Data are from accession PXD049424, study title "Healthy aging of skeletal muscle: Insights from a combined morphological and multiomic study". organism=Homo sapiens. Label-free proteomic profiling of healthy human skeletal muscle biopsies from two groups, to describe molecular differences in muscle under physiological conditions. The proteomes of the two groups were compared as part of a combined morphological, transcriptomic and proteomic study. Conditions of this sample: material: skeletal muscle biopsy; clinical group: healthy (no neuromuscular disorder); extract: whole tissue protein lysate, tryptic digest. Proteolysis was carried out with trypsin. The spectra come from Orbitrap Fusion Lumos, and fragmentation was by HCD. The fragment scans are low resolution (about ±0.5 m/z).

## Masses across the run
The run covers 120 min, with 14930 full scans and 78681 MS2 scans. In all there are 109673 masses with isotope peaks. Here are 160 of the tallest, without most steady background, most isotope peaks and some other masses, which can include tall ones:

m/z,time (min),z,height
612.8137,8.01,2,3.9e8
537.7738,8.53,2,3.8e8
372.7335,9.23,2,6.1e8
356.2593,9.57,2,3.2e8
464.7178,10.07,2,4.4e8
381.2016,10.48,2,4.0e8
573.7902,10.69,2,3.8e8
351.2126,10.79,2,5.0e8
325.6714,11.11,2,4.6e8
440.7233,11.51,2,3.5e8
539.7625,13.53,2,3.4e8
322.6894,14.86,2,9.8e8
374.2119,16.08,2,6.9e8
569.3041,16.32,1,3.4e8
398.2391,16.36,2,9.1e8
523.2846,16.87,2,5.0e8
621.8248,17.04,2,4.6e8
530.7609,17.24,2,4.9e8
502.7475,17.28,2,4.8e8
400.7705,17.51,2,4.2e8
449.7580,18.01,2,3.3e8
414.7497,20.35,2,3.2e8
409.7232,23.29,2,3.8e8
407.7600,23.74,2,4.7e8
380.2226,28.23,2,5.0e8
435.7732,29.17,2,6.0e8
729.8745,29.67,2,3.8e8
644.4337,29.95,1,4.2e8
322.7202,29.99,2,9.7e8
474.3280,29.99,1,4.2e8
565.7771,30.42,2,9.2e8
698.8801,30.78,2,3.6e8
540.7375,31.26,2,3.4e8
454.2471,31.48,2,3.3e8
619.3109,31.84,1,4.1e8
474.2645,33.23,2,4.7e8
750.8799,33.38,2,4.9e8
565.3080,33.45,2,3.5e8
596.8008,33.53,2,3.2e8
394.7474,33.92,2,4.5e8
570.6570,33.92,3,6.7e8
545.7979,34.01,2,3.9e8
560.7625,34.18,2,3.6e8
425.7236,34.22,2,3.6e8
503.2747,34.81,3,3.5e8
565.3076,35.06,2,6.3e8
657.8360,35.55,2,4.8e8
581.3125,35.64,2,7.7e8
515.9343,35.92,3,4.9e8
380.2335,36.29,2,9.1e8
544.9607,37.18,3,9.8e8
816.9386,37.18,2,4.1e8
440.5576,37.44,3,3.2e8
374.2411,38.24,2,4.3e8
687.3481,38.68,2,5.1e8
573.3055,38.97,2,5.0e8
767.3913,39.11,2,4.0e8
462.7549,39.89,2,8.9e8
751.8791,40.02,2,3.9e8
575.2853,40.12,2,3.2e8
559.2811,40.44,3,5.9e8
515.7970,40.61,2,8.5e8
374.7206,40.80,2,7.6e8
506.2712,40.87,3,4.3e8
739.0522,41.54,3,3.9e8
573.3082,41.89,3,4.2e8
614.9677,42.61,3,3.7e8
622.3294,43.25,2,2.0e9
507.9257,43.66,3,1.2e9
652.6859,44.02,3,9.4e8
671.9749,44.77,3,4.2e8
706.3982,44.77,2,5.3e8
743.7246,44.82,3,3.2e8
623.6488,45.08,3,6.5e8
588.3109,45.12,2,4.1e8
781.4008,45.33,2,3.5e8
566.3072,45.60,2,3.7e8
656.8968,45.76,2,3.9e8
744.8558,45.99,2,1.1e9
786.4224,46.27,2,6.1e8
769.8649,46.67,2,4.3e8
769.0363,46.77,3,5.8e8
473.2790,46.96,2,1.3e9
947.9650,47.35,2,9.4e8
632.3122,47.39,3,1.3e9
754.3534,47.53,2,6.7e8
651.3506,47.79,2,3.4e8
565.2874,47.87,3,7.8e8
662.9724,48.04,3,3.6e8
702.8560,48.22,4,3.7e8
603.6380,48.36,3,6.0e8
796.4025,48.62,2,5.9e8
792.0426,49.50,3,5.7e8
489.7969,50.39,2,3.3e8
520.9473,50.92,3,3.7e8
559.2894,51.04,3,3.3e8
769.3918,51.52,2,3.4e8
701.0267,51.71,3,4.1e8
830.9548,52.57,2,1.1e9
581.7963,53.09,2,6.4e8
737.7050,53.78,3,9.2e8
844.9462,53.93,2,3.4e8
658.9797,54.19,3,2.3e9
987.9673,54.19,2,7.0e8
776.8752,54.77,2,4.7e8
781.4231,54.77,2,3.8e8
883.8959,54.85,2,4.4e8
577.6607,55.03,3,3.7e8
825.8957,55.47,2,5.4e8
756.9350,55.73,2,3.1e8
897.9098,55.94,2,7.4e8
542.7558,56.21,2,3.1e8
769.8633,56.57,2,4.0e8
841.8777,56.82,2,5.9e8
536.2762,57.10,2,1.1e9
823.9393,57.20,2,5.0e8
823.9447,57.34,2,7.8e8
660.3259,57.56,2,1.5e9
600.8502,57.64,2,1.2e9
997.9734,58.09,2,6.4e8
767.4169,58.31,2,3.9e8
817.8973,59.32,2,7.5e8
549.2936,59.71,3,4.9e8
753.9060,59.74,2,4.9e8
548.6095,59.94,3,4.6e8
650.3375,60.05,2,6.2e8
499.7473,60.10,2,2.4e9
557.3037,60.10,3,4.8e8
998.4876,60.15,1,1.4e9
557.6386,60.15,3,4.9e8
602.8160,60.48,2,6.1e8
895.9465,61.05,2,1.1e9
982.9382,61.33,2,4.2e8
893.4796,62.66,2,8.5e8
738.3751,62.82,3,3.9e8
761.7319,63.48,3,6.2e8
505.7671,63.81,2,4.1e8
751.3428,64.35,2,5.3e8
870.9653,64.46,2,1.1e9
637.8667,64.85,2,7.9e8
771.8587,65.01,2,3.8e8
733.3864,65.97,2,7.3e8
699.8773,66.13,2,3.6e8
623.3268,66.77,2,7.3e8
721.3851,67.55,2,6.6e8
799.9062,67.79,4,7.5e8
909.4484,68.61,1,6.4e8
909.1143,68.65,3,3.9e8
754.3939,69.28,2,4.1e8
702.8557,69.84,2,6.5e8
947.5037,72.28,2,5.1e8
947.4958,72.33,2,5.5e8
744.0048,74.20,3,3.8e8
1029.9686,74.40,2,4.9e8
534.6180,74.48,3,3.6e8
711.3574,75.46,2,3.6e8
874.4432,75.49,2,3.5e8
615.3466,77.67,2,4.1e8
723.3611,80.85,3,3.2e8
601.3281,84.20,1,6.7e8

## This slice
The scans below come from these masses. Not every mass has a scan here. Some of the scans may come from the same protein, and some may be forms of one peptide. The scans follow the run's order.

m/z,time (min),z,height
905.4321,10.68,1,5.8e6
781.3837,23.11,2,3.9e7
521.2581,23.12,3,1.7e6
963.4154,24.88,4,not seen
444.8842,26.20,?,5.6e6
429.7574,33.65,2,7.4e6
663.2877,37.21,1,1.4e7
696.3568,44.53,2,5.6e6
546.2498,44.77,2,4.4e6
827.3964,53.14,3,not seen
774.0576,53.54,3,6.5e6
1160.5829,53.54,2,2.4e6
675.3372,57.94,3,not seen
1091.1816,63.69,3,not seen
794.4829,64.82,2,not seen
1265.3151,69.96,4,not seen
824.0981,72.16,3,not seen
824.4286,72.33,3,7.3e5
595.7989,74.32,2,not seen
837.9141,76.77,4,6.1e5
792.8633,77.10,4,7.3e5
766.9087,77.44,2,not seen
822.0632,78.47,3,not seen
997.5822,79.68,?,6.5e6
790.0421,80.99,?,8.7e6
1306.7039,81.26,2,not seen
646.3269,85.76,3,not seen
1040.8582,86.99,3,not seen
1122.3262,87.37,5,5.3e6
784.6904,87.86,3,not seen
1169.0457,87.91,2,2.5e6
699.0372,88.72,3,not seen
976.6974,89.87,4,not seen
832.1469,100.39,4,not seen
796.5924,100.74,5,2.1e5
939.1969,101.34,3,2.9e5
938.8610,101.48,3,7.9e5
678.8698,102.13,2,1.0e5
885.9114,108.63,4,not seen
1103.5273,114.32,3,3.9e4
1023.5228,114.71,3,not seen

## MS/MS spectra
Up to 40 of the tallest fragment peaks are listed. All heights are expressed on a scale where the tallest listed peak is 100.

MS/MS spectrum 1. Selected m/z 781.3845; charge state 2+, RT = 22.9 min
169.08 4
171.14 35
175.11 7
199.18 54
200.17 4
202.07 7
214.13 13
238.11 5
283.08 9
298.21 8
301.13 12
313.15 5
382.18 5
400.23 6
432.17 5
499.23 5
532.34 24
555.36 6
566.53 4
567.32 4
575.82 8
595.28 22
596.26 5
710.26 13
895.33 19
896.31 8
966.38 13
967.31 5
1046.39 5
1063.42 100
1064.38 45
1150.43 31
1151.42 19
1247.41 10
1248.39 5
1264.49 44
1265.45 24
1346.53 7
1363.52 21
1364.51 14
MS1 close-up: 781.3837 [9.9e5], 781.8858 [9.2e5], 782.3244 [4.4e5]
Call: VVVNSPANADYQER (99%)
From: Isoform 2 of LIM domain-binding protein 3 (LDB3, O75112-2)
Peaks accounted for: 175.11 [y1], 432.17 [y3], 595.28 [y4], 710.26 [y5], 895.33 [y7], 966.38 [y8], 1063.42 [y9], 532.34 [y9 2+], 1150.43 [y10], 575.82 [y10 2+], 1264.49 [y11], 1363.52 [y12], 199.18 [b2], 298.21 [b3], 499.23 [b5], 596.26 [b6], 1046.39 [y9-NH3], 1247.41 [y11-NH3], 1346.53 [y12-NH3], 171.14 [a2], 896.31 [y7 M+1], 1064.38 [y9 M+1], 1151.42 [y10 M+1], 1248.39 [y11-NH3 M+1], 1265.45 [y11 M+1], 1364.51 [y12 M+1]

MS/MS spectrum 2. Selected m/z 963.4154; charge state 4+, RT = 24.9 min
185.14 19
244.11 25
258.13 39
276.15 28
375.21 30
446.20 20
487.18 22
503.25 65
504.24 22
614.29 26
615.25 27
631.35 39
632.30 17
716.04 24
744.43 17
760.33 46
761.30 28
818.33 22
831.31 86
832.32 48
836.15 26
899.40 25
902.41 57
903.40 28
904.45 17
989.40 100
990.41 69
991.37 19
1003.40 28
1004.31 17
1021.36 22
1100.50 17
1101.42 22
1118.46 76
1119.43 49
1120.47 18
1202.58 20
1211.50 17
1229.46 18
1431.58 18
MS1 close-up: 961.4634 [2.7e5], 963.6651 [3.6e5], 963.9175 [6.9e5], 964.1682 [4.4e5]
Call: ETPWHGQGQGQDQDQDQDQGQGPSQESAAEQGAVEK (90%)
From: Synaptophysin-like protein 2 (SYPL2, Q5VXT5)
Peaks accounted for: 276.15 [y2], 375.21 [y3], 446.20 [y4], 503.25 [y5], 631.35 [y6], 760.33 [y7], 831.31 [y8], 902.41 [y9], 989.40 [y10], 1118.46 [y11], 716.04 [y14 2+], 744.43 [y15 2+], 1021.36 [b9], 614.29 [y6-NH3], 1100.50 [y11-H2O], 1101.42 [y11-NH3], 1229.46 [y12-NH3], 818.33 [b7-H2O], 1003.40 [b9-H2O], 1431.58 [b26 2+ or b13-H2O], 504.24 [y5 M+1], 632.30 [y6 M+1], 761.30 [y7 M+1], 832.32 [y8 M+1], 903.40 [y9 M+1], 990.41 [y10 M+1], 1004.31 [b9-H2O M+1], 1119.43 [y11 M+1]

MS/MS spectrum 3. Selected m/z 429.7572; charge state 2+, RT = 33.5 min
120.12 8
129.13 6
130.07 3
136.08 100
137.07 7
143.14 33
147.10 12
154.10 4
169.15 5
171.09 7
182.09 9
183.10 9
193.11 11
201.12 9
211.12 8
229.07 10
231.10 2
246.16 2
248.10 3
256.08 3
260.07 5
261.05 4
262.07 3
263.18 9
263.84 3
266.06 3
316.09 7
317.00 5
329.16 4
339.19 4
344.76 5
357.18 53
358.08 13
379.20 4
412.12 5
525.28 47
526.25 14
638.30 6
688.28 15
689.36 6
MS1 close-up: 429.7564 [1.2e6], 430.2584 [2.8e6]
Call: unassigned

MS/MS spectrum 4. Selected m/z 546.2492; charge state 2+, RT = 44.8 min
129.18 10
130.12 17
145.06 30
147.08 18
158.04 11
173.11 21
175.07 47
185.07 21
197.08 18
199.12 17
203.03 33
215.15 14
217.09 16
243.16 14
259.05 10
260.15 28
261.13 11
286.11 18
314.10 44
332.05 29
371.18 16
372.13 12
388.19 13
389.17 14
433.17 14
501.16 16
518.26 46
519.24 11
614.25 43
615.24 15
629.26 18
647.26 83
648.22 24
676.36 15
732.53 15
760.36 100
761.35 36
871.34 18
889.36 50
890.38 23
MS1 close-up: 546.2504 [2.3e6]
Call: AMEIEEQNK (90%)
From: Dynein axonemal heavy chain 10 (DNAH10, Q8IVF4)
Peaks accounted for: 147.08 [y1], 261.13 [y2], 389.17 [y3], 518.26 [y4], 647.26 [y5], 760.36 [y6], 889.36 [y7], 203.03 [b2], 332.05 [b3], 130.12 [y1-NH3], 243.16 [y2-H2O], 371.18 [y3-H2O], 501.16 [y4-NH3], 629.26 [y5-H2O], 871.34 [y7-H2O], 185.07 [b2-H2O], 314.10 [b3-H2O], 175.07 [a2], 519.24 [y4 M+1], 648.22 [y5 M+1], 761.35 [y6 M+1], 890.38 [y7 M+1]

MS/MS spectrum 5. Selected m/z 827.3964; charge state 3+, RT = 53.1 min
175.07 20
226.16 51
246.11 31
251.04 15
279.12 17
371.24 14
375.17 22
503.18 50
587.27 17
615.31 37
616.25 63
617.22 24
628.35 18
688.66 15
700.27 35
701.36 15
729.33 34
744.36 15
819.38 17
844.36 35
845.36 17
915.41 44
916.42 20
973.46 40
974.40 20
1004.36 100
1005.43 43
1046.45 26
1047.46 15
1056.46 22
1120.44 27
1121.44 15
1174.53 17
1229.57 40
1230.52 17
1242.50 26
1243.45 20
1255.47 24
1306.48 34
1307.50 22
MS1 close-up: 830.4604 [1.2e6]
Call: KLETDISQMQGEM[Oxidation]EDILQEAR (98%)
From: Myosin-2 (MYH2, Q9UKX2)
Peaks accounted for: 175.07 [y1], 246.11 [y2], 375.17 [y3], 503.18 [y4], 616.25 [y5], 729.33 [y6], 844.36 [y7], 973.46 [y8], 1120.44 [y9], 1306.48 [y11], 371.24 [b3], 587.27 [b5], 700.27 [b6], 915.41 [b8], 1046.45 [b9], 1174.53 [b10], 617.22 [y5 M+1], 701.36 [b6 M+1], 845.36 [y7 M+1], 916.42 [b8 M+1], 974.40 [y8 M+1], 1047.46 [b9 M+1], 1121.44 [y9 M+1], 1307.50 [y11 M+1]

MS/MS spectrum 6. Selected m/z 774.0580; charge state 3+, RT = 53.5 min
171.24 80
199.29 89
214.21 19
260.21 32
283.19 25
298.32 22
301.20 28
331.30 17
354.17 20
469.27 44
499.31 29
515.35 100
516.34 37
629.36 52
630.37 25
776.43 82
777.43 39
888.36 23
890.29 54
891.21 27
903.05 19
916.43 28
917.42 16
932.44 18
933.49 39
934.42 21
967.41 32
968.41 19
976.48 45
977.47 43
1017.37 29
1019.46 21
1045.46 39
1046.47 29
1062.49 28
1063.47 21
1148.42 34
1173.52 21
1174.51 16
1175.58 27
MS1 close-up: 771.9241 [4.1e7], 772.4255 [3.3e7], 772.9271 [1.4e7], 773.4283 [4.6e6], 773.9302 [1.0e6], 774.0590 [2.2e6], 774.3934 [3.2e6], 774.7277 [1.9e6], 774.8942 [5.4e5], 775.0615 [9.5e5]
Relative to scan 1, this peptide measures about 758.40 Da heavier. Shared peaks include scan 1's b2, b3 and b5. Shifted by that mass: scan 1's y1 to 933.49 (y8 here).
Call: VVVNSPANADYQER[Deamidated]FNPSALK (90%)
From: Isoform 2 of LIM domain-binding protein 3 (LDB3, O75112-2)
Peaks accounted for: 260.21 [y2], 331.30 [y3], 515.35 [y5], 629.36 [y6], 776.43 [y7], 933.49 [y8], 1062.49 [y9], 199.29 [b2], 298.32 [b3], 499.31 [b5], 967.41 [b10], 916.43 [y8-NH3], 171.24 [a2], 516.34 [y5 M+1], 630.37 [y6 M+1], 777.43 [y7 M+1], 917.42 [y8-NH3 M+1], 934.42 [y8 M+1], 968.41 [b10 M+1], 1063.47 [y9 M+1]

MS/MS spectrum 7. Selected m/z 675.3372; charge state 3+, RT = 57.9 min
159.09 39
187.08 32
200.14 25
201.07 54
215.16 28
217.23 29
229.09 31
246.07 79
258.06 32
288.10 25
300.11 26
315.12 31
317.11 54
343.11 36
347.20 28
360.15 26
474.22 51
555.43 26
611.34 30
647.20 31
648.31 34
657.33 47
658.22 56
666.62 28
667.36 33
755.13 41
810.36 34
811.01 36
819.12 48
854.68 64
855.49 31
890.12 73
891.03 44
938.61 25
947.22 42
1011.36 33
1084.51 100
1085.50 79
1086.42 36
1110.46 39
Call: MNAAQCLAHPWLNNLAEK (99%)
From: Myosin light chain kinase 2, skeletal/cardiac muscle (MYLK2, Q9H1R3)
Peaks accounted for: 347.20 [y3], 288.10 [y5 2+], 1084.51 [y9], 611.34 [y10 2+], 647.20 [y11 2+], 755.13 [y13 2+], 819.12 [y14 2+], 854.68 [y15 2+], 890.12 [y16 2+], 947.22 [y17 2+], 246.07 [b2], 317.11 [b3], 300.11 [b3-NH3], 360.15 [a4], 159.09 [imm. W], 1085.50 [y9 M+1]

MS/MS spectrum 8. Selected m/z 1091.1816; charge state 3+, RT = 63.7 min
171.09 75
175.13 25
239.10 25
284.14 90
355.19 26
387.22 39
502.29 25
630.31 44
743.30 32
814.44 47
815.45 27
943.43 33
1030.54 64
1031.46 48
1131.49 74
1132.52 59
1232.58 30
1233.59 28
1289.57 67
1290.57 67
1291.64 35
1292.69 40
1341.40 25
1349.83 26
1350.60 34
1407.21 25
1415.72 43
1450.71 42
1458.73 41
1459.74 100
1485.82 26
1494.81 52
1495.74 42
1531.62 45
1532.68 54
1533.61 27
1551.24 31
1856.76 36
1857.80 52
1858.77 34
Call: AVLASMDNENMHTPDIGGQ[Deamidated]GTTSEAIQDVIR (30%) or AVLASMDN[Deamidated]ENMHTPDIGGQGTTSEAIQDVIR (30%) or AVLASMDNEN[Deamidated]MHTPDIGGQGTTSEAIQDVIR (25%) or AVLASMDNENMHTPDIGGQGTTSEAIQDVIR at M+1 (5%)
From: Isocitrate dehydrogenase [NAD] subunit gamma, mitochondrial (IDH3G, P51553)
Peaks accounted for (top candidate): 175.13 [y1], 387.22 [y3], 502.29 [y4], 630.31 [y5], 743.30 [y6], 814.44 [y7], 943.43 [y8], 1030.54 [y9], 1131.49 [y10], 1232.58 [y11], 1289.57 [y12], 1532.68 [y15], 1857.80 [y18], 1292.69 [y24 2+], 1350.60 [y25 2+], 1415.72 [y26 2+], 1494.81 [y28 2+], 1551.24 [y29 2+], 171.09 [b2], 284.14 [b3], 355.19 [b4], 1485.82 [y28-H2O 2+], 1341.40 [y25-H2O 2+ or y25-NH3 2+], 815.45 [y7 M+1], 1031.46 [y9 M+1], 1132.52 [y10 M+1], 1233.59 [y11 M+1], 1290.57 [y12 M+1], 1533.61 [y15 M+1], 1858.77 [y18 M+1]

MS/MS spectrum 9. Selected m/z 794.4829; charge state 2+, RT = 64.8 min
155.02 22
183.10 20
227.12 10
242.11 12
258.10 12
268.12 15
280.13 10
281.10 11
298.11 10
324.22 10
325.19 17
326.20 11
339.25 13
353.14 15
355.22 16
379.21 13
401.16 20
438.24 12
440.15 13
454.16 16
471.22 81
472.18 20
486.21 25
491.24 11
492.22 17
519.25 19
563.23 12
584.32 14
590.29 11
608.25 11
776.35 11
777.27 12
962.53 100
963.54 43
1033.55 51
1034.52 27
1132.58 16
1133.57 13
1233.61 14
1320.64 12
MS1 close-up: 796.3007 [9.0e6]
Call: GPLSTVAPAPLLPVQK (90%)
From: Nascent polypeptide-associated complex subunit alpha, muscle-specific form (NACA, E9PAV3)
Peaks accounted for: 471.22 [y4], 584.32 [y5], 962.53 [y9], 1033.55 [y10], 1132.58 [y11], 1233.61 [y12], 1320.64 [y13], 155.02 [b2], 268.12 [b3], 355.22 [b4], 258.10 [y2-NH3], 454.16 [y4-NH3], 438.24 [b5-H2O], 608.25 [b7-H2O], 776.35 [b9-H2O or y7-H2O], 472.18 [y4 M+1], 963.54 [y9 M+1], 1034.52 [y10 M+1], 1133.57 [y11 M+1]

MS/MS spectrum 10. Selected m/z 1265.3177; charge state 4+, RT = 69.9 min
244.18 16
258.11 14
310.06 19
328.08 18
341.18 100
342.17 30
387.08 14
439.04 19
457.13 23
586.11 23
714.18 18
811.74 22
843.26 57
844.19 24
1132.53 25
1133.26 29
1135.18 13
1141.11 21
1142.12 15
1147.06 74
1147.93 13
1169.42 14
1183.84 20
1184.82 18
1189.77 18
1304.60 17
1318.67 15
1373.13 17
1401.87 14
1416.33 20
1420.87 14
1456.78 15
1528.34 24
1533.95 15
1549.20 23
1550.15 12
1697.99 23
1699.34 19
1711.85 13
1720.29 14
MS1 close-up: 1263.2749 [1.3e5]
Call: no peptide assigned

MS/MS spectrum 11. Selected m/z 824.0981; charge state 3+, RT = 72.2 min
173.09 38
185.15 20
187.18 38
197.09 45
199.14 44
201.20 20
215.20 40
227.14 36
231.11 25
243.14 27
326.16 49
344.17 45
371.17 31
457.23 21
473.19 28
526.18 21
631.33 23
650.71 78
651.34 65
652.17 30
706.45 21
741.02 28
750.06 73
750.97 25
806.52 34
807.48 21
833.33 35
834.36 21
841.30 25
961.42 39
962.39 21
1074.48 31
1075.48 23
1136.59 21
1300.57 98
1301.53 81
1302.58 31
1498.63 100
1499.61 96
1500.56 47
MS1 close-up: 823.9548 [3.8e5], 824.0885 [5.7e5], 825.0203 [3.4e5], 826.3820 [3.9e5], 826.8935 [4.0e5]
Call: ITELESVSLPTPEIQSDFLHSK (99%)
From: Isoform 4 of Microtubule-associated protein 4 (MAP4, P27816-4)
Peaks accounted for: 371.17 [y3], 243.14 [y4 2+], 631.33 [y5], 833.33 [y7], 961.42 [y8], 1074.48 [y9], 1300.57 [y11], 650.71 [y11 2+], 1498.63 [y13], 750.06 [y13 2+], 806.52 [y14 2+], 215.20 [b2], 344.17 [b3], 457.23 [b4], 741.02 [y13-H2O 2+], 197.09 [b2-H2O], 187.18 [a2], 834.36 [y7 M+1], 962.39 [y8 M+1], 1075.48 [y9 M+1], 1301.53 [y11 M+1], 1499.61 [y13 M+1]

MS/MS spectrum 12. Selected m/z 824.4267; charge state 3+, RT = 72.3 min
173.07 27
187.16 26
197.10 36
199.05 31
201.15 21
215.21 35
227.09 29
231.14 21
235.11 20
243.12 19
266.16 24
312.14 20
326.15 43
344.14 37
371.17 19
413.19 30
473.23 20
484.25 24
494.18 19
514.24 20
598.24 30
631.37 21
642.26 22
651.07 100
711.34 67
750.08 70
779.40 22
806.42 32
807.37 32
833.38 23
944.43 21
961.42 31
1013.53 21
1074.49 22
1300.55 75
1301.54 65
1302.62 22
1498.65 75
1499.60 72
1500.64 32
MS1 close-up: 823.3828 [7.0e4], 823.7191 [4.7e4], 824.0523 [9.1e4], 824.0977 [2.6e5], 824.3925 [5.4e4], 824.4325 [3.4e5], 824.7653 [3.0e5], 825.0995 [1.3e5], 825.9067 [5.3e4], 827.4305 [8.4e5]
Call: ITELESVSLPTPEIQSDFLHSK at M+1 (90%)
From: Isoform 4 of Microtubule-associated protein 4 (MAP4, P27816-4)
Peaks accounted for: 371.17 [y3], 484.25 [y4], 243.12 [y4 2+], 631.37 [y5], 833.38 [y7], 961.42 [y8], 1074.49 [y9], 1300.55 [y11], 651.07 [y11 2+], 1498.65 [y13], 750.08 [y13 2+], 806.42 [y14 2+], 215.21 [b2], 344.14 [b3], 944.43 [y8-NH3], 197.10 [b2-H2O], 326.15 [b3-H2O], 187.16 [a2], 642.26 [y11-NH3 2+ or y11-H2O 2+], 1301.54 [y11 M+1], 1499.60 [y13 M+1]

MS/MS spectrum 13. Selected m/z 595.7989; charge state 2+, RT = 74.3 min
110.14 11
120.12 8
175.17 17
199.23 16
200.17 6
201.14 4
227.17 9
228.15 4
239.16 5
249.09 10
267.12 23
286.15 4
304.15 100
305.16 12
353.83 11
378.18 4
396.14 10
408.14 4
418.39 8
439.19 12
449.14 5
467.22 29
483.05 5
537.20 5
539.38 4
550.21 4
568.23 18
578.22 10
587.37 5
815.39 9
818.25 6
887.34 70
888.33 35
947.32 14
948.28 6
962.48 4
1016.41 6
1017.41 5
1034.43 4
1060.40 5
Call: ATMNAIREER (40%)
From: Colorectal mutant cancer protein (MCC, P23508), if the peptide is right
Peaks accounted for: 175.17 [y1], 418.39 [b4], 1016.41 [b9], 378.18 [y6-H2O 2+], 304.15 [y2 or b3], 887.34 [y7 or b8], 1017.41 [b9 M+1]

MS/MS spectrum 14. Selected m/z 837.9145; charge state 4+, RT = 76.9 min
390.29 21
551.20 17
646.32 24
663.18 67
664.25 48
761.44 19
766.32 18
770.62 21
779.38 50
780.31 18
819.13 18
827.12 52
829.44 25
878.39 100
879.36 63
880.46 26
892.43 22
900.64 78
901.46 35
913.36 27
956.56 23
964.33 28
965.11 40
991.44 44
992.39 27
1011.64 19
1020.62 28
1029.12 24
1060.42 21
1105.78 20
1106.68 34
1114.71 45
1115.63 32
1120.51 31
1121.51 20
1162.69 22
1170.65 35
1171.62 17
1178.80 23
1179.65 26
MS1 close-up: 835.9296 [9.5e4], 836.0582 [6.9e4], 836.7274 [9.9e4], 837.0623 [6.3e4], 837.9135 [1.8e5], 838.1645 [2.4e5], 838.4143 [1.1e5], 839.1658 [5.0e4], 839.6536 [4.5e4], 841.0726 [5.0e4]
Call: not identified

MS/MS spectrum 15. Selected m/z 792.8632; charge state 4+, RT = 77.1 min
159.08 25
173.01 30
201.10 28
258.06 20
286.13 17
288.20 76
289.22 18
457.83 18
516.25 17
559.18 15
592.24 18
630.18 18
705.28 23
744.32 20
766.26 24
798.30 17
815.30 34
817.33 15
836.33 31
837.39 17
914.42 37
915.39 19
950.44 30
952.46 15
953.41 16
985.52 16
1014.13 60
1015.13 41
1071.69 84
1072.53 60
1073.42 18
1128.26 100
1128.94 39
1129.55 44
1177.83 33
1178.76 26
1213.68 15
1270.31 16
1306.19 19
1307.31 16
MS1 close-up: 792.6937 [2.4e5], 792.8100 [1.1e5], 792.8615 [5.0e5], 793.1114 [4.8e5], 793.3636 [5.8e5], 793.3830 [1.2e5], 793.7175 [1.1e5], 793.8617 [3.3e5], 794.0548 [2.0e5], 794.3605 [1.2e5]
Call: AEGSDVANAVLDGADC[Carbamidomethyl]IMLSGETAKGDYPLE (90%)
From: Pyruvate kinase PKM (PKM, P14618)
Peaks accounted for: 985.52 [y18 2+], 1014.13 [y19 2+], 1071.69 [y20 2+], 1128.26 [y21 2+], 1177.83 [y22 2+], 1270.31 [y24 2+], 201.10 [b2], 258.06 [b3], 559.18 [b6], 630.18 [b7], 744.32 [b8], 815.30 [b9], 914.42 [b10], 457.83 [b10 2+], 798.30 [b9-NH3], 173.01 [a2 or b4 2+], 915.39 [b10 M+1]

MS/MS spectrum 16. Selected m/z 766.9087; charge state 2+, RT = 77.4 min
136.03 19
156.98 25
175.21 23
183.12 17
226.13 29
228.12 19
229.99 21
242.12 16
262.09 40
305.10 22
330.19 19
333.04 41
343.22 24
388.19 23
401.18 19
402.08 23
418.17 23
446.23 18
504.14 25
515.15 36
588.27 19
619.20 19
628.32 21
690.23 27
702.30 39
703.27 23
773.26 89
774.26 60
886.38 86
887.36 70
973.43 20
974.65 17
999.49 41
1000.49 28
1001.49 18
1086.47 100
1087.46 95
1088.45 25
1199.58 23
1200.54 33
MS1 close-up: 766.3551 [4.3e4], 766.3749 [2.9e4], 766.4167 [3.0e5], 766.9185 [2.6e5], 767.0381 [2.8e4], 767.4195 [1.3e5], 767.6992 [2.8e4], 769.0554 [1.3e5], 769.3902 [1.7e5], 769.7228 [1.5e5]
Call: GGFALSLLAN[Deamidated]AEAAAR (80%) or GGFALSLLANAEAAAR at M+1 (10%)
The 1 Da shift has two readings: isotope or deamidation.
From: Junctophilin-2 (JPH2, Q9BR39)
Peaks accounted for (top candidate): 175.21 [y1], 388.19 [y4], 588.27 [y6], 703.27 [y7], 774.26 [y8], 887.36 [y9], 1000.49 [y10], 1087.46 [y11], 1200.54 [y12], 262.09 [b3], 333.04 [b4], 446.23 [b5], 156.98 [y1-H2O], 228.12 [y2-H2O], 515.15 [b6-H2O], 628.32 [b7-H2O], 1199.58 [b13-NH3], 305.10 [a4], 418.17 [a5], 1001.49 [y10 M+1], 1088.45 [y11 M+1]

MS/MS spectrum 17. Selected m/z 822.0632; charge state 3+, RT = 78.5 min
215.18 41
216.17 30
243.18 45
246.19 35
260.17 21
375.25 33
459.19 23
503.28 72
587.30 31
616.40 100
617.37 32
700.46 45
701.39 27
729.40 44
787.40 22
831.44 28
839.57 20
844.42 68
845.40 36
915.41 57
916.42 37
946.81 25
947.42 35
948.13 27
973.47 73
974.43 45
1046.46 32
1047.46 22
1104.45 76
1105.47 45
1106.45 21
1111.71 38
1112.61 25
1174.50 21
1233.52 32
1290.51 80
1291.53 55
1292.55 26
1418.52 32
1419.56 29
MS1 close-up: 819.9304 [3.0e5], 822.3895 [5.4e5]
Compared with scan 5, this peptide measures about 16.00 Da lighter. The peaks in common include scan 5's b9, b10, y2, y3, y4, y6, y7 and y8. Shifted by that mass: scan 5's y9 to 1104.45, y11 to 1290.51.
Call: KLETDISQMQGEMEDILQEAR (99%)
From: Myosin-2 (MYH2, Q9UKX2)
Peaks accounted for: 246.19 [y2], 375.25 [y3], 503.28 [y4], 729.40 [y6], 844.42 [y7], 973.47 [y8], 1104.45 [y9], 1233.52 [y10], 1290.51 [y11], 1418.52 [y12], 839.57 [y14 2+], 587.30 [b5], 700.46 [b6], 787.40 [b7], 915.41 [b8], 1046.46 [b9], 1174.50 [b10], 616.40 [y5 or b11 2+], 701.39 [b6 M+1], 845.40 [y7 M+1], 916.42 [b8 M+1], 974.43 [y8 M+1], 1105.47 [y9 M+1], 1291.53 [y11 M+1], 1419.56 [y12 M+1]

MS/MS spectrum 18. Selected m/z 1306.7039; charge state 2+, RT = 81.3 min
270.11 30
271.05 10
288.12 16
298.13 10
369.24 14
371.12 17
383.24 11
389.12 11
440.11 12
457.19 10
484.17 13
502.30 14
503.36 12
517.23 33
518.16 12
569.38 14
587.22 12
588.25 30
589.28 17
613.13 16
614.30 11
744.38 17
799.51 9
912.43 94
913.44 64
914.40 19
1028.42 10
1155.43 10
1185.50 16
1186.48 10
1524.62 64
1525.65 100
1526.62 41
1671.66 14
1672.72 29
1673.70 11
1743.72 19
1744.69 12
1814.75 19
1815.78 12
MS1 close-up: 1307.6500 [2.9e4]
Call: SSLITPTVAAFPLESADPAGVAPTTAK (90%)
From: Nascent polypeptide-associated complex subunit alpha, muscle-specific form (NACA, E9PAV3)
Peaks accounted for: 517.23 [y5], 588.25 [y6], 744.38 [y8], 912.43 [y10], 1524.62 [y16], 1671.66 [y17], 288.12 [b3], 502.30 [b5], 799.51 [b8], 270.11 [b3-H2O], 383.24 [b4-H2O], 484.17 [b5-H2O], 1185.50 [y13 or b12], 518.16 [y5 M+1], 913.44 [y10 M+1]

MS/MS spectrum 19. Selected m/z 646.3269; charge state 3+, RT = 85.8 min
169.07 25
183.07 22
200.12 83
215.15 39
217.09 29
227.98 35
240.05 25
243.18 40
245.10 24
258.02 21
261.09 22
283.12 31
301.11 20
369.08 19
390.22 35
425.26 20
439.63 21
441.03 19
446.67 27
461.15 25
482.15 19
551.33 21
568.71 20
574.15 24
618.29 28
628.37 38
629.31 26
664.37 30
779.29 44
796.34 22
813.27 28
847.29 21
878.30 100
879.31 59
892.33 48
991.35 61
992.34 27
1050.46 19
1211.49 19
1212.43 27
Call: LNSGGRWDSEVMASTVVK at M+1 (30%)
From: NAD(P)H-hydrate epimerase (NAXE, Q8NCW5), if the peptide is right
Peaks accounted for: 482.15 [y9 2+], 1050.46 [y10], 215.15 [b5 2+], 796.34 [b15 2+], 200.12 [a2], 227.98 [b2 or y2-H2O]

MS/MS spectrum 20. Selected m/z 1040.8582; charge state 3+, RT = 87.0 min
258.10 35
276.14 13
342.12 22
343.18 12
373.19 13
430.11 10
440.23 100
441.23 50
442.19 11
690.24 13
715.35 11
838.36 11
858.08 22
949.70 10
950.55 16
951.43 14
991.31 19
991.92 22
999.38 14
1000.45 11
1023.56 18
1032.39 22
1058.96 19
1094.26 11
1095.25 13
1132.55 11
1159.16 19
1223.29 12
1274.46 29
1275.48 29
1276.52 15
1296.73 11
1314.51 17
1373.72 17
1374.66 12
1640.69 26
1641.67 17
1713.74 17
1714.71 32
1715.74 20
Call: no peptide assigned

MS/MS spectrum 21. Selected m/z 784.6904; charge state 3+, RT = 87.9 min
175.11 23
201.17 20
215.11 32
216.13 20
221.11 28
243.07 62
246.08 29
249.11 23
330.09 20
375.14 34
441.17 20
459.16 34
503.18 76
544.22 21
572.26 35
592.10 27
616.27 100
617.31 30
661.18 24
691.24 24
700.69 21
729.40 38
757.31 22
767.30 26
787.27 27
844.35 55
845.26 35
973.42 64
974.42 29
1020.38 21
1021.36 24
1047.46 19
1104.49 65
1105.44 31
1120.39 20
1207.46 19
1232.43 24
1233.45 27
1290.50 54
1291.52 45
Compared with scan 5, the neutral mass is about 128.12 Da lighter. The peaks in common include scan 5's y1, y2, y3, y4, y5, y6, y7 and y8. Shifted by that mass: that scan's b3 to 243.07 (b2 here), b5 to 459.16 (b4 here), b6 to 572.26 (b5 here), b8 to 787.27 (b7 here).
Call: LETDISQM[Oxidation]QGEMEDILQEAR (90%)
From: Myosin-2 (MYH2, Q9UKX2)
Peaks accounted for: 175.11 [y1], 246.08 [y2], 375.14 [y3], 503.18 [y4], 616.27 [y5], 729.40 [y6], 844.35 [y7], 973.42 [y8], 1104.49 [y9], 1233.45 [y10], 1290.50 [y11], 1120.39 [y19 2+], 243.07 [b2], 459.16 [b4], 572.26 [b5], 330.09 [b6 2+], 787.27 [b7], 441.17 [b4-H2O], 215.11 [a2], 544.22 [a5], 845.26 [y7 M+1], 974.42 [y8 M+1], 1105.44 [y9 M+1], 1291.52 [y11 M+1]

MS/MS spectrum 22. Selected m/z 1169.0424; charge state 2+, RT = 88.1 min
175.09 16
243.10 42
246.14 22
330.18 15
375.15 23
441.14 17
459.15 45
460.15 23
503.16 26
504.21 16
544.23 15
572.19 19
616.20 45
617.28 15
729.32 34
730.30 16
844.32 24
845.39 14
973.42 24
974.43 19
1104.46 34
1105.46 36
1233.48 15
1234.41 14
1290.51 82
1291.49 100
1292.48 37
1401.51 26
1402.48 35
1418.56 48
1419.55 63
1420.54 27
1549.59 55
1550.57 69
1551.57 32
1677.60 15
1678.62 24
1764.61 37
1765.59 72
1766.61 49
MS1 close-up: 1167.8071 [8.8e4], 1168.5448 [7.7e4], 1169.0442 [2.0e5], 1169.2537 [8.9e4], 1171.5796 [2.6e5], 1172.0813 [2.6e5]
Call: LETDISQMQGEMEDILQEAR at M+1 (85%)
From: Myosin-2 (MYH2, Q9UKX2)
Peaks accounted for: 175.09 [y1], 246.14 [y2], 375.15 [y3], 503.16 [y4], 616.20 [y5], 729.32 [y6], 844.32 [y7], 973.42 [y8], 1104.46 [y9], 1233.48 [y10], 1290.51 [y11], 1418.56 [y12], 1549.59 [y13], 1677.60 [y14], 1764.61 [y15], 243.10 [b2], 459.15 [b4], 572.19 [b5], 1401.51 [y12-NH3], 441.14 [b4-H2O], 544.23 [a5], 617.28 [y5 M+1], 730.30 [y6 M+1], 845.39 [y7 M+1], 1234.41 [y10 M+1]

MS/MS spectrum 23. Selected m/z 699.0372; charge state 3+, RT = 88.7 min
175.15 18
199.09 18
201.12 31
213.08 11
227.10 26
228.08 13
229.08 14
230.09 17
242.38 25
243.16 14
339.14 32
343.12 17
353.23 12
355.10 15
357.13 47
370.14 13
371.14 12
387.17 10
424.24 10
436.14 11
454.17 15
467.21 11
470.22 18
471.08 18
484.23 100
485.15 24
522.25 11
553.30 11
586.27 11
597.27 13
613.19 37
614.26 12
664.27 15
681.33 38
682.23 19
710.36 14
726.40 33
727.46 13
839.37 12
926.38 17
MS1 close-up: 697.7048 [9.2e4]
Call: LLQEILENSESLLEPPDR (99%)
From: Junctophilin-2 (JPH2, Q9BR39)
Peaks accounted for: 175.15 [y1], 387.17 [y3], 613.19 [y5], 726.40 [y6], 926.38 [y8], 227.10 [b2], 355.10 [b3], 597.27 [b5], 710.36 [b6], 370.14 [y3-NH3], 199.09 [a2], 467.21 [b4-NH3 or y4-NH3], 484.23 [y4 or b4], 839.37 [y7 or b7], 614.26 [y5 M+1], 727.46 [y6 M+1]

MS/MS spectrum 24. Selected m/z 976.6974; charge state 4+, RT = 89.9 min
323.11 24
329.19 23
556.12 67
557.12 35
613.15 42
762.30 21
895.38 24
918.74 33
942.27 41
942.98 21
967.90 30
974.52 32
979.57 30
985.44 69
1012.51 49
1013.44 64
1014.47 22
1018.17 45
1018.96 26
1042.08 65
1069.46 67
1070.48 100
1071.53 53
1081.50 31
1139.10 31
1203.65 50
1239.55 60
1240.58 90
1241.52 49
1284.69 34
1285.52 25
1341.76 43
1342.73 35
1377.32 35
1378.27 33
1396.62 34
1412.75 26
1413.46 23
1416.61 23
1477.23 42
Call: EMEENFAVEAANYQDTIGRLQDEIQNMKEEMAR at M+1 (90%)
From: Vimentin (VIM, P08670)
Peaks accounted for: 974.52 [y16 2+], 1081.50 [y18 2+], 1139.10 [y19 2+], 1284.69 [y21 2+], 1341.76 [y22 2+], 1377.32 [y23 2+], 918.74 [y23 3+], 1412.75 [y24 2+], 942.27 [y24 3+], 1477.23 [y25 2+], 985.44 [y25 3+], 1018.17 [y26 3+], 1042.08 [y27 3+], 762.30 [b6-H2O], 979.57 [y25-H2O 3+ or y25-NH3 3+]

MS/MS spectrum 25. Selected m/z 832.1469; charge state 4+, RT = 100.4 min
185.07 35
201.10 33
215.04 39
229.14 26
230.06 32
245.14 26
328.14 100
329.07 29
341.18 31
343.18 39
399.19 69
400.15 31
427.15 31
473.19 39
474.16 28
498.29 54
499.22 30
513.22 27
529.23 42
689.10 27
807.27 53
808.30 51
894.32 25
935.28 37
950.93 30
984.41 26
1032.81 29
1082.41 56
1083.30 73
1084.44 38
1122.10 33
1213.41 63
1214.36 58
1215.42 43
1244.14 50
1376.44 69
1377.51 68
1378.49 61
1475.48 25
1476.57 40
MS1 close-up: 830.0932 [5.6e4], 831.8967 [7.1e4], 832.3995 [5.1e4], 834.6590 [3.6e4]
Call: VDIVAINDPFIDLNYM[Oxidation]VYMFQYDSTHGK at M+1 (75%) or VDIVAINDPFIDLN[Deamidated]YM[Oxidation]VYMFQYDSTHGK (5%)
From: Glyceraldehyde-3-phosphate dehydrogenase (GAPDH, P04406), if the peptide is right
Peaks accounted for (top candidate): 341.18 [y3], 529.23 [y5], 807.27 [y7], 935.28 [y8], 1082.41 [y9], 1213.41 [y10], 1376.44 [y11], 689.10 [y11 2+], 1475.48 [y12], 215.04 [b2], 328.14 [b3], 427.15 [b4], 498.29 [b5], 1122.10 [b19 2+], 1214.36 [y10 M+1], 1377.51 [y11 M+1]

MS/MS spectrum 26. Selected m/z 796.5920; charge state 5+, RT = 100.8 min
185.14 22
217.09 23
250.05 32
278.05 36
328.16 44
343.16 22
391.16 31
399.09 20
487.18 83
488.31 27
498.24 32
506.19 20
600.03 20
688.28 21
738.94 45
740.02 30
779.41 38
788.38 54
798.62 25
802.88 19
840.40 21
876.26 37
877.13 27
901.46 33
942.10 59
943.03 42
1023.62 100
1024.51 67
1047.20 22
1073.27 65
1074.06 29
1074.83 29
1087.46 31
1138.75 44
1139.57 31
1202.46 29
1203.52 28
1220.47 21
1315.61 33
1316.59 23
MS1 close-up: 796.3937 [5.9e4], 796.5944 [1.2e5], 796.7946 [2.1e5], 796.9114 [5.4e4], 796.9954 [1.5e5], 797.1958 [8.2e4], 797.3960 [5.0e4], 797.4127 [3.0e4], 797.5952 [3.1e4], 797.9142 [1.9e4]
Call: VDIVAINDPFIDLNYMVYMFQYDSTHGKFHGTVK at M+1 (85%)
From: Glyceraldehyde-3-phosphate dehydrogenase (GAPDH, P04406)
Peaks accounted for: 688.28 [y6], 506.19 [y9 2+], 600.03 [y11 2+], 738.94 [y13 2+], 802.88 [y14 2+], 942.10 [y16 2+], 1023.62 [y17 2+], 1073.27 [y18 2+], 1138.75 [y19 2+], 1220.47 [y20 2+], 1047.20 [y26 3+], 328.16 [b3], 498.24 [b5], 840.40 [b8]

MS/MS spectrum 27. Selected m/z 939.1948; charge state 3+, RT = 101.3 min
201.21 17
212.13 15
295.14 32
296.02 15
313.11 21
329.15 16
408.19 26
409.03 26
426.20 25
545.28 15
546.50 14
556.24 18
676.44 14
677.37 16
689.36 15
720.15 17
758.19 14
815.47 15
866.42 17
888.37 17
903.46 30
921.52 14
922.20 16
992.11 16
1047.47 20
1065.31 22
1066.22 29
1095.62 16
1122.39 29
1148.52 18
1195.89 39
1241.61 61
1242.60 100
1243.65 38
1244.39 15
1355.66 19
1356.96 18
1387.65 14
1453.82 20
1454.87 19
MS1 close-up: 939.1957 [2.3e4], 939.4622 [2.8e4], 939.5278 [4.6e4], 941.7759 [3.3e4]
Call: NPTLFIFAENDVVIPLKDVSLLTQK at M+1 (45%) or NPTLFIFAEN[Deamidated]DVVIPLKDVSLLTQK (30%)
From: Carboxymethylenebutenolidase homolog (CMBL, Q96DG6), if the peptide is right
Peaks accounted for (top candidate): 689.36 [y6], 903.46 [y8], 1241.61 [y11], 1453.82 [y13], 1065.31 [y19 2+], 212.13 [b2], 313.11 [b3], 426.20 [b4], 1242.60 [y22-H2O 2+], 295.14 [b3-H2O], 408.19 [b4-H2O], 556.24 [b5-NH3], 815.47 [b7-H2O], 545.28 [a5], 1454.87 [y13 M+1]

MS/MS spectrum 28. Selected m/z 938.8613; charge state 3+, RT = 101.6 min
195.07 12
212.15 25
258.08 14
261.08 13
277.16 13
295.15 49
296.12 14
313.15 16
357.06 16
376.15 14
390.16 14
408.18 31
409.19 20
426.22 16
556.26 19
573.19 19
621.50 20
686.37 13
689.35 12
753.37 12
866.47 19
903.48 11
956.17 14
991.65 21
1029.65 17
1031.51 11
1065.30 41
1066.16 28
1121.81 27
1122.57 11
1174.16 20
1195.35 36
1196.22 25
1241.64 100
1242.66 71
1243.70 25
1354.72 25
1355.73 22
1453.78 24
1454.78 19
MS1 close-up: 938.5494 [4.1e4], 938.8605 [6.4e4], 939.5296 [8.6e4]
Call: NPTLFIFAENDVVIPLKDVSLLTQK (99%)
From: Carboxymethylenebutenolidase homolog (CMBL, Q96DG6)
Peaks accounted for: 376.15 [y3], 689.35 [y6], 903.48 [y8], 1031.51 [y9], 1241.64 [y11], 621.50 [y11 2+], 1354.72 [y12], 1453.78 [y13], 956.17 [y17 2+], 991.65 [y18 2+], 1065.30 [y19 2+], 1121.81 [y20 2+], 1195.35 [y21 2+], 212.15 [b2], 313.15 [b3], 426.22 [b4], 573.19 [b5], 686.37 [b6], 258.08 [y2-NH3], 195.07 [b2-NH3], 408.18 [b4-H2O], 1242.66 [y11 M+1], 1355.73 [y12 M+1], 1454.78 [y13 M+1]

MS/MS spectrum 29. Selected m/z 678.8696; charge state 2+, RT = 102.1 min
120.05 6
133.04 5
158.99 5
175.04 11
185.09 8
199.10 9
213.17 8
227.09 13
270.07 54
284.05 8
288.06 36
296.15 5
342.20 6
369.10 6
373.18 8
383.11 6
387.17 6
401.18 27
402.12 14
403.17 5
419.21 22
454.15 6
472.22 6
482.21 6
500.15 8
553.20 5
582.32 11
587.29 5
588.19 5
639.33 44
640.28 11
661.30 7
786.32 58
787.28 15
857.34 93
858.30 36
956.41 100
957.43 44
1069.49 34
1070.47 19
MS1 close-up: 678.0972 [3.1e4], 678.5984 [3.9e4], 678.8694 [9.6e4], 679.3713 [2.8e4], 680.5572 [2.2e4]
Call: SSIIVAFGYPFR (99%)
From: Synaptophysin-like protein 2 (SYPL2, Q5VXT5)
Peaks accounted for: 419.21 [y3], 582.32 [y4], 639.33 [y5], 786.32 [y6], 857.34 [y7], 956.41 [y8], 1069.49 [y9], 288.06 [b3], 401.18 [b4], 500.15 [b5], 270.07 [b3-H2O], 383.11 [b4-H2O], 482.21 [b5-H2O], 553.20 [b6-H2O], 373.18 [a4], 472.22 [a5], 175.04 [b2 or y1], 120.05 [imm. F], 640.28 [y5 M+1], 787.28 [y6 M+1], 858.30 [y7 M+1], 957.43 [y8 M+1], 1070.47 [y9 M+1]

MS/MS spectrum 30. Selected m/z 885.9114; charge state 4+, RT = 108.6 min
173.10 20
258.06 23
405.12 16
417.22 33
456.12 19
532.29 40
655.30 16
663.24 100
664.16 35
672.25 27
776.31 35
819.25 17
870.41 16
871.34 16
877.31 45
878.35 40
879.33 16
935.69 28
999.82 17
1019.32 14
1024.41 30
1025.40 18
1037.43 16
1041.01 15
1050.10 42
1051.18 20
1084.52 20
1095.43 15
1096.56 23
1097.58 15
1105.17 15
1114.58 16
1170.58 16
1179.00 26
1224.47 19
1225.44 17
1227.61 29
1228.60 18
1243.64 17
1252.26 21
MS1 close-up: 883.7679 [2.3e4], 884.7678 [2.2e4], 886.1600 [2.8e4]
Call: no peptide assigned

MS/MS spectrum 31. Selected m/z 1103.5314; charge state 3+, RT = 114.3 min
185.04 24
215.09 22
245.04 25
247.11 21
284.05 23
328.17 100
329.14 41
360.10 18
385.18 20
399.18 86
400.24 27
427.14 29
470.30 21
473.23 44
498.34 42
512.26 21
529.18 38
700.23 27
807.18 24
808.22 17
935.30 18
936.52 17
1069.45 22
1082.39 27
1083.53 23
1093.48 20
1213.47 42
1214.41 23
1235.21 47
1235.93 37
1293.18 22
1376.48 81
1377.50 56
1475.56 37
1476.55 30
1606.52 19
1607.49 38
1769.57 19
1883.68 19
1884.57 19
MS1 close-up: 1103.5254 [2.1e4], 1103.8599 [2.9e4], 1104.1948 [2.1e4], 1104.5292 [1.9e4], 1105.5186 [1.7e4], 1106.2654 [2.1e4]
Call: VDIVAINDPFIDLNYMVYMFQYDSTHGK (99%)
From: Glyceraldehyde-3-phosphate dehydrogenase (GAPDH, P04406)
Peaks accounted for: 529.18 [y5], 807.18 [y7], 935.30 [y8], 1082.39 [y9], 1213.47 [y10], 1376.48 [y11], 1475.56 [y12], 1606.52 [y13], 1769.57 [y14], 1883.68 [y15], 1235.21 [y20 2+], 215.09 [b2], 328.17 [b3], 427.14 [b4], 498.34 [b5], 512.26 [y5-NH3], 399.18 [a4], 470.30 [a5], 1083.53 [y9 M+1], 1214.41 [y10 M+1], 1377.50 [y11 M+1], 1476.55 [y12 M+1], 1884.57 [y15 M+1]

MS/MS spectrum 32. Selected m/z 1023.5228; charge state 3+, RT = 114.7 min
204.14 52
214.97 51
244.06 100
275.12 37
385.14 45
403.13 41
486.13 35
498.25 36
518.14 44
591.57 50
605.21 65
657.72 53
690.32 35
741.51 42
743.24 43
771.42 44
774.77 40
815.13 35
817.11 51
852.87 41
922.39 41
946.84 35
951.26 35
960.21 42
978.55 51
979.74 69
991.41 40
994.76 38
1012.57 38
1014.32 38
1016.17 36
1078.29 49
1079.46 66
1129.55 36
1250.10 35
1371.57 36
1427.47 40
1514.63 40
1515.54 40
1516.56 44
Call: AMFHGGESAATGTIAGC[Carbamidomethyl]LFGLLYGLDLVPK at M+2 (40%)
From: Inactive ADP-ribosyltransferase ARH2 (ADPRHL1, Q8NDY3), if the peptide is right
Peaks accounted for: 244.06 [y2], 741.51 [y7], 817.11 [b8]

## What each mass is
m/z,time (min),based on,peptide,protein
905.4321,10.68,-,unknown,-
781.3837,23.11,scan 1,VVVNSPANADYQER,LDB3
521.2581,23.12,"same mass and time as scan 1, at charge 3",VVVNSPANADYQER,LDB3
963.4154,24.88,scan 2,ETPWHGQGQGQDQDQDQDQGQGPSQESAAEQGAVEK,SYPL2
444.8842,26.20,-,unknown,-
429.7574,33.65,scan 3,unknown,-
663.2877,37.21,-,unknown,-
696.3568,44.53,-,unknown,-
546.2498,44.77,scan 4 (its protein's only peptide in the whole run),AMEIEEQNK,DNAH10 (rests on one peptide)
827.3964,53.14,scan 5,KLETDISQMQGEM[Oxidation]EDILQEAR,MYH2
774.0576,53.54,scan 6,VVVNSPANADYQER[Deamidated]FNPSALK,LDB3
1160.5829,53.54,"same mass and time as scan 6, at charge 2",VVVNSPANADYQER[Deamidated]FNPSALK,LDB3
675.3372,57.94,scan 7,MNAAQCLAHPWLNNLAEK,MYLK2
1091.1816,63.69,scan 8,AVLASMDNENMHTPDIGGQ[Deamidated]GTTSEAIQDVIR (modification uncertain),IDH3G
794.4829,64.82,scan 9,GPLSTVAPAPLLPVQK,NACA
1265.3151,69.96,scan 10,unknown,-
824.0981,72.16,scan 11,ITELESVSLPTPEIQSDFLHSK,MAP4
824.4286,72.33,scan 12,ITELESVSLPTPEIQSDFLHSK at M+1,MAP4
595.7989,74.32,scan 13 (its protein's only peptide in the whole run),ATMNAIREER (only a guess),"MCC, if the peptide is right (rests on one peptide)"
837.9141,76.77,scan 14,unknown,-
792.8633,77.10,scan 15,AEGSDVANAVLDGADC[Carbamidomethyl]IMLSGETAKGDYPLE,PKM
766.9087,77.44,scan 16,GGFALSLLAN[Deamidated]AEAAAR (uncertain),JPH2
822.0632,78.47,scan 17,KLETDISQMQGEMEDILQEAR,MYH2
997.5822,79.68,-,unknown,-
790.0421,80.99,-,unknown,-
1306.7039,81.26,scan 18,SSLITPTVAAFPLESADPAGVAPTTAK,NACA
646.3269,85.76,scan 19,LNSGGRWDSEVMASTVVK at M+1 (only a guess),"NAXE, if the peptide is right"
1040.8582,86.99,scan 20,unknown,-
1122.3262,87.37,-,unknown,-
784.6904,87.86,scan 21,LETDISQM[Oxidation]QGEMEDILQEAR,MYH2
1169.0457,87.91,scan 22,LETDISQMQGEMEDILQEAR at M+1,MYH2
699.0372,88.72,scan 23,LLQEILENSESLLEPPDR,JPH2
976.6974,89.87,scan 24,EMEENFAVEAANYQDTIGRLQDEIQNMKEEMAR at M+1,VIM
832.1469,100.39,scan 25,VDIVAINDPFIDLNYM[Oxidation]VYMFQYDSTHGK at M+1 (uncertain),"GAPDH, if the peptide is right"
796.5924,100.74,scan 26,VDIVAINDPFIDLNYMVYMFQYDSTHGKFHGTVK at M+1,GAPDH
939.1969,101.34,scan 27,NPTLFIFAENDVVIPLKDVSLLTQK at M+1 (only a guess),"CMBL, if the peptide is right"
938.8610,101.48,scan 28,NPTLFIFAENDVVIPLKDVSLLTQK,CMBL
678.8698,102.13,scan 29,SSIIVAFGYPFR,SYPL2
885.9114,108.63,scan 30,unknown,-
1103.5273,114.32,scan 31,VDIVAINDPFIDLNYMVYMFQYDSTHGK,GAPDH
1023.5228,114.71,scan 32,AMFHGGESAATGTIAGC[Carbamidomethyl]LFGLLYGLDLVPK at M+2 (only a guess),"ADPRHL1, if the peptide is right"

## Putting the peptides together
- Scans 1 and 6: 2 peptides of Isoform 2 of LIM domain-binding protein 3 (LDB3, O75112-2). These scans cover residues 108-128 of its 617 residues.
- Scans 2 and 29: 2 peptides of Synaptophysin-like protein 2 (SYPL2, Q5VXT5). These scans cover residues 74-85 and 236-271 of its 272 residues.
- Scans 5, 17, 21 and 22: 2 peptides of Myosin-2 (MYH2, Q9UKX2). These scans cover residues 1735-1755 of its 1941 residues.
- Scans 9 and 18: 2 peptides of Nascent polypeptide-associated complex subunit alpha, muscle-specific form (NACA, E9PAV3). These scans cover residues 638-664 and 1728-1743 of its 2078 residues.
- Scans 16 and 23: 2 peptides of Junctophilin-2 (JPH2, Q9BR39). These scans cover residues 198-213 and 438-455 of its 696 residues.
- Scans 26 and 31: 2 peptides of Glyceraldehyde-3-phosphate dehydrogenase (GAPDH, P04406). These scans cover residues 28-61 of its 335 residues. Scan 25 may belong here too.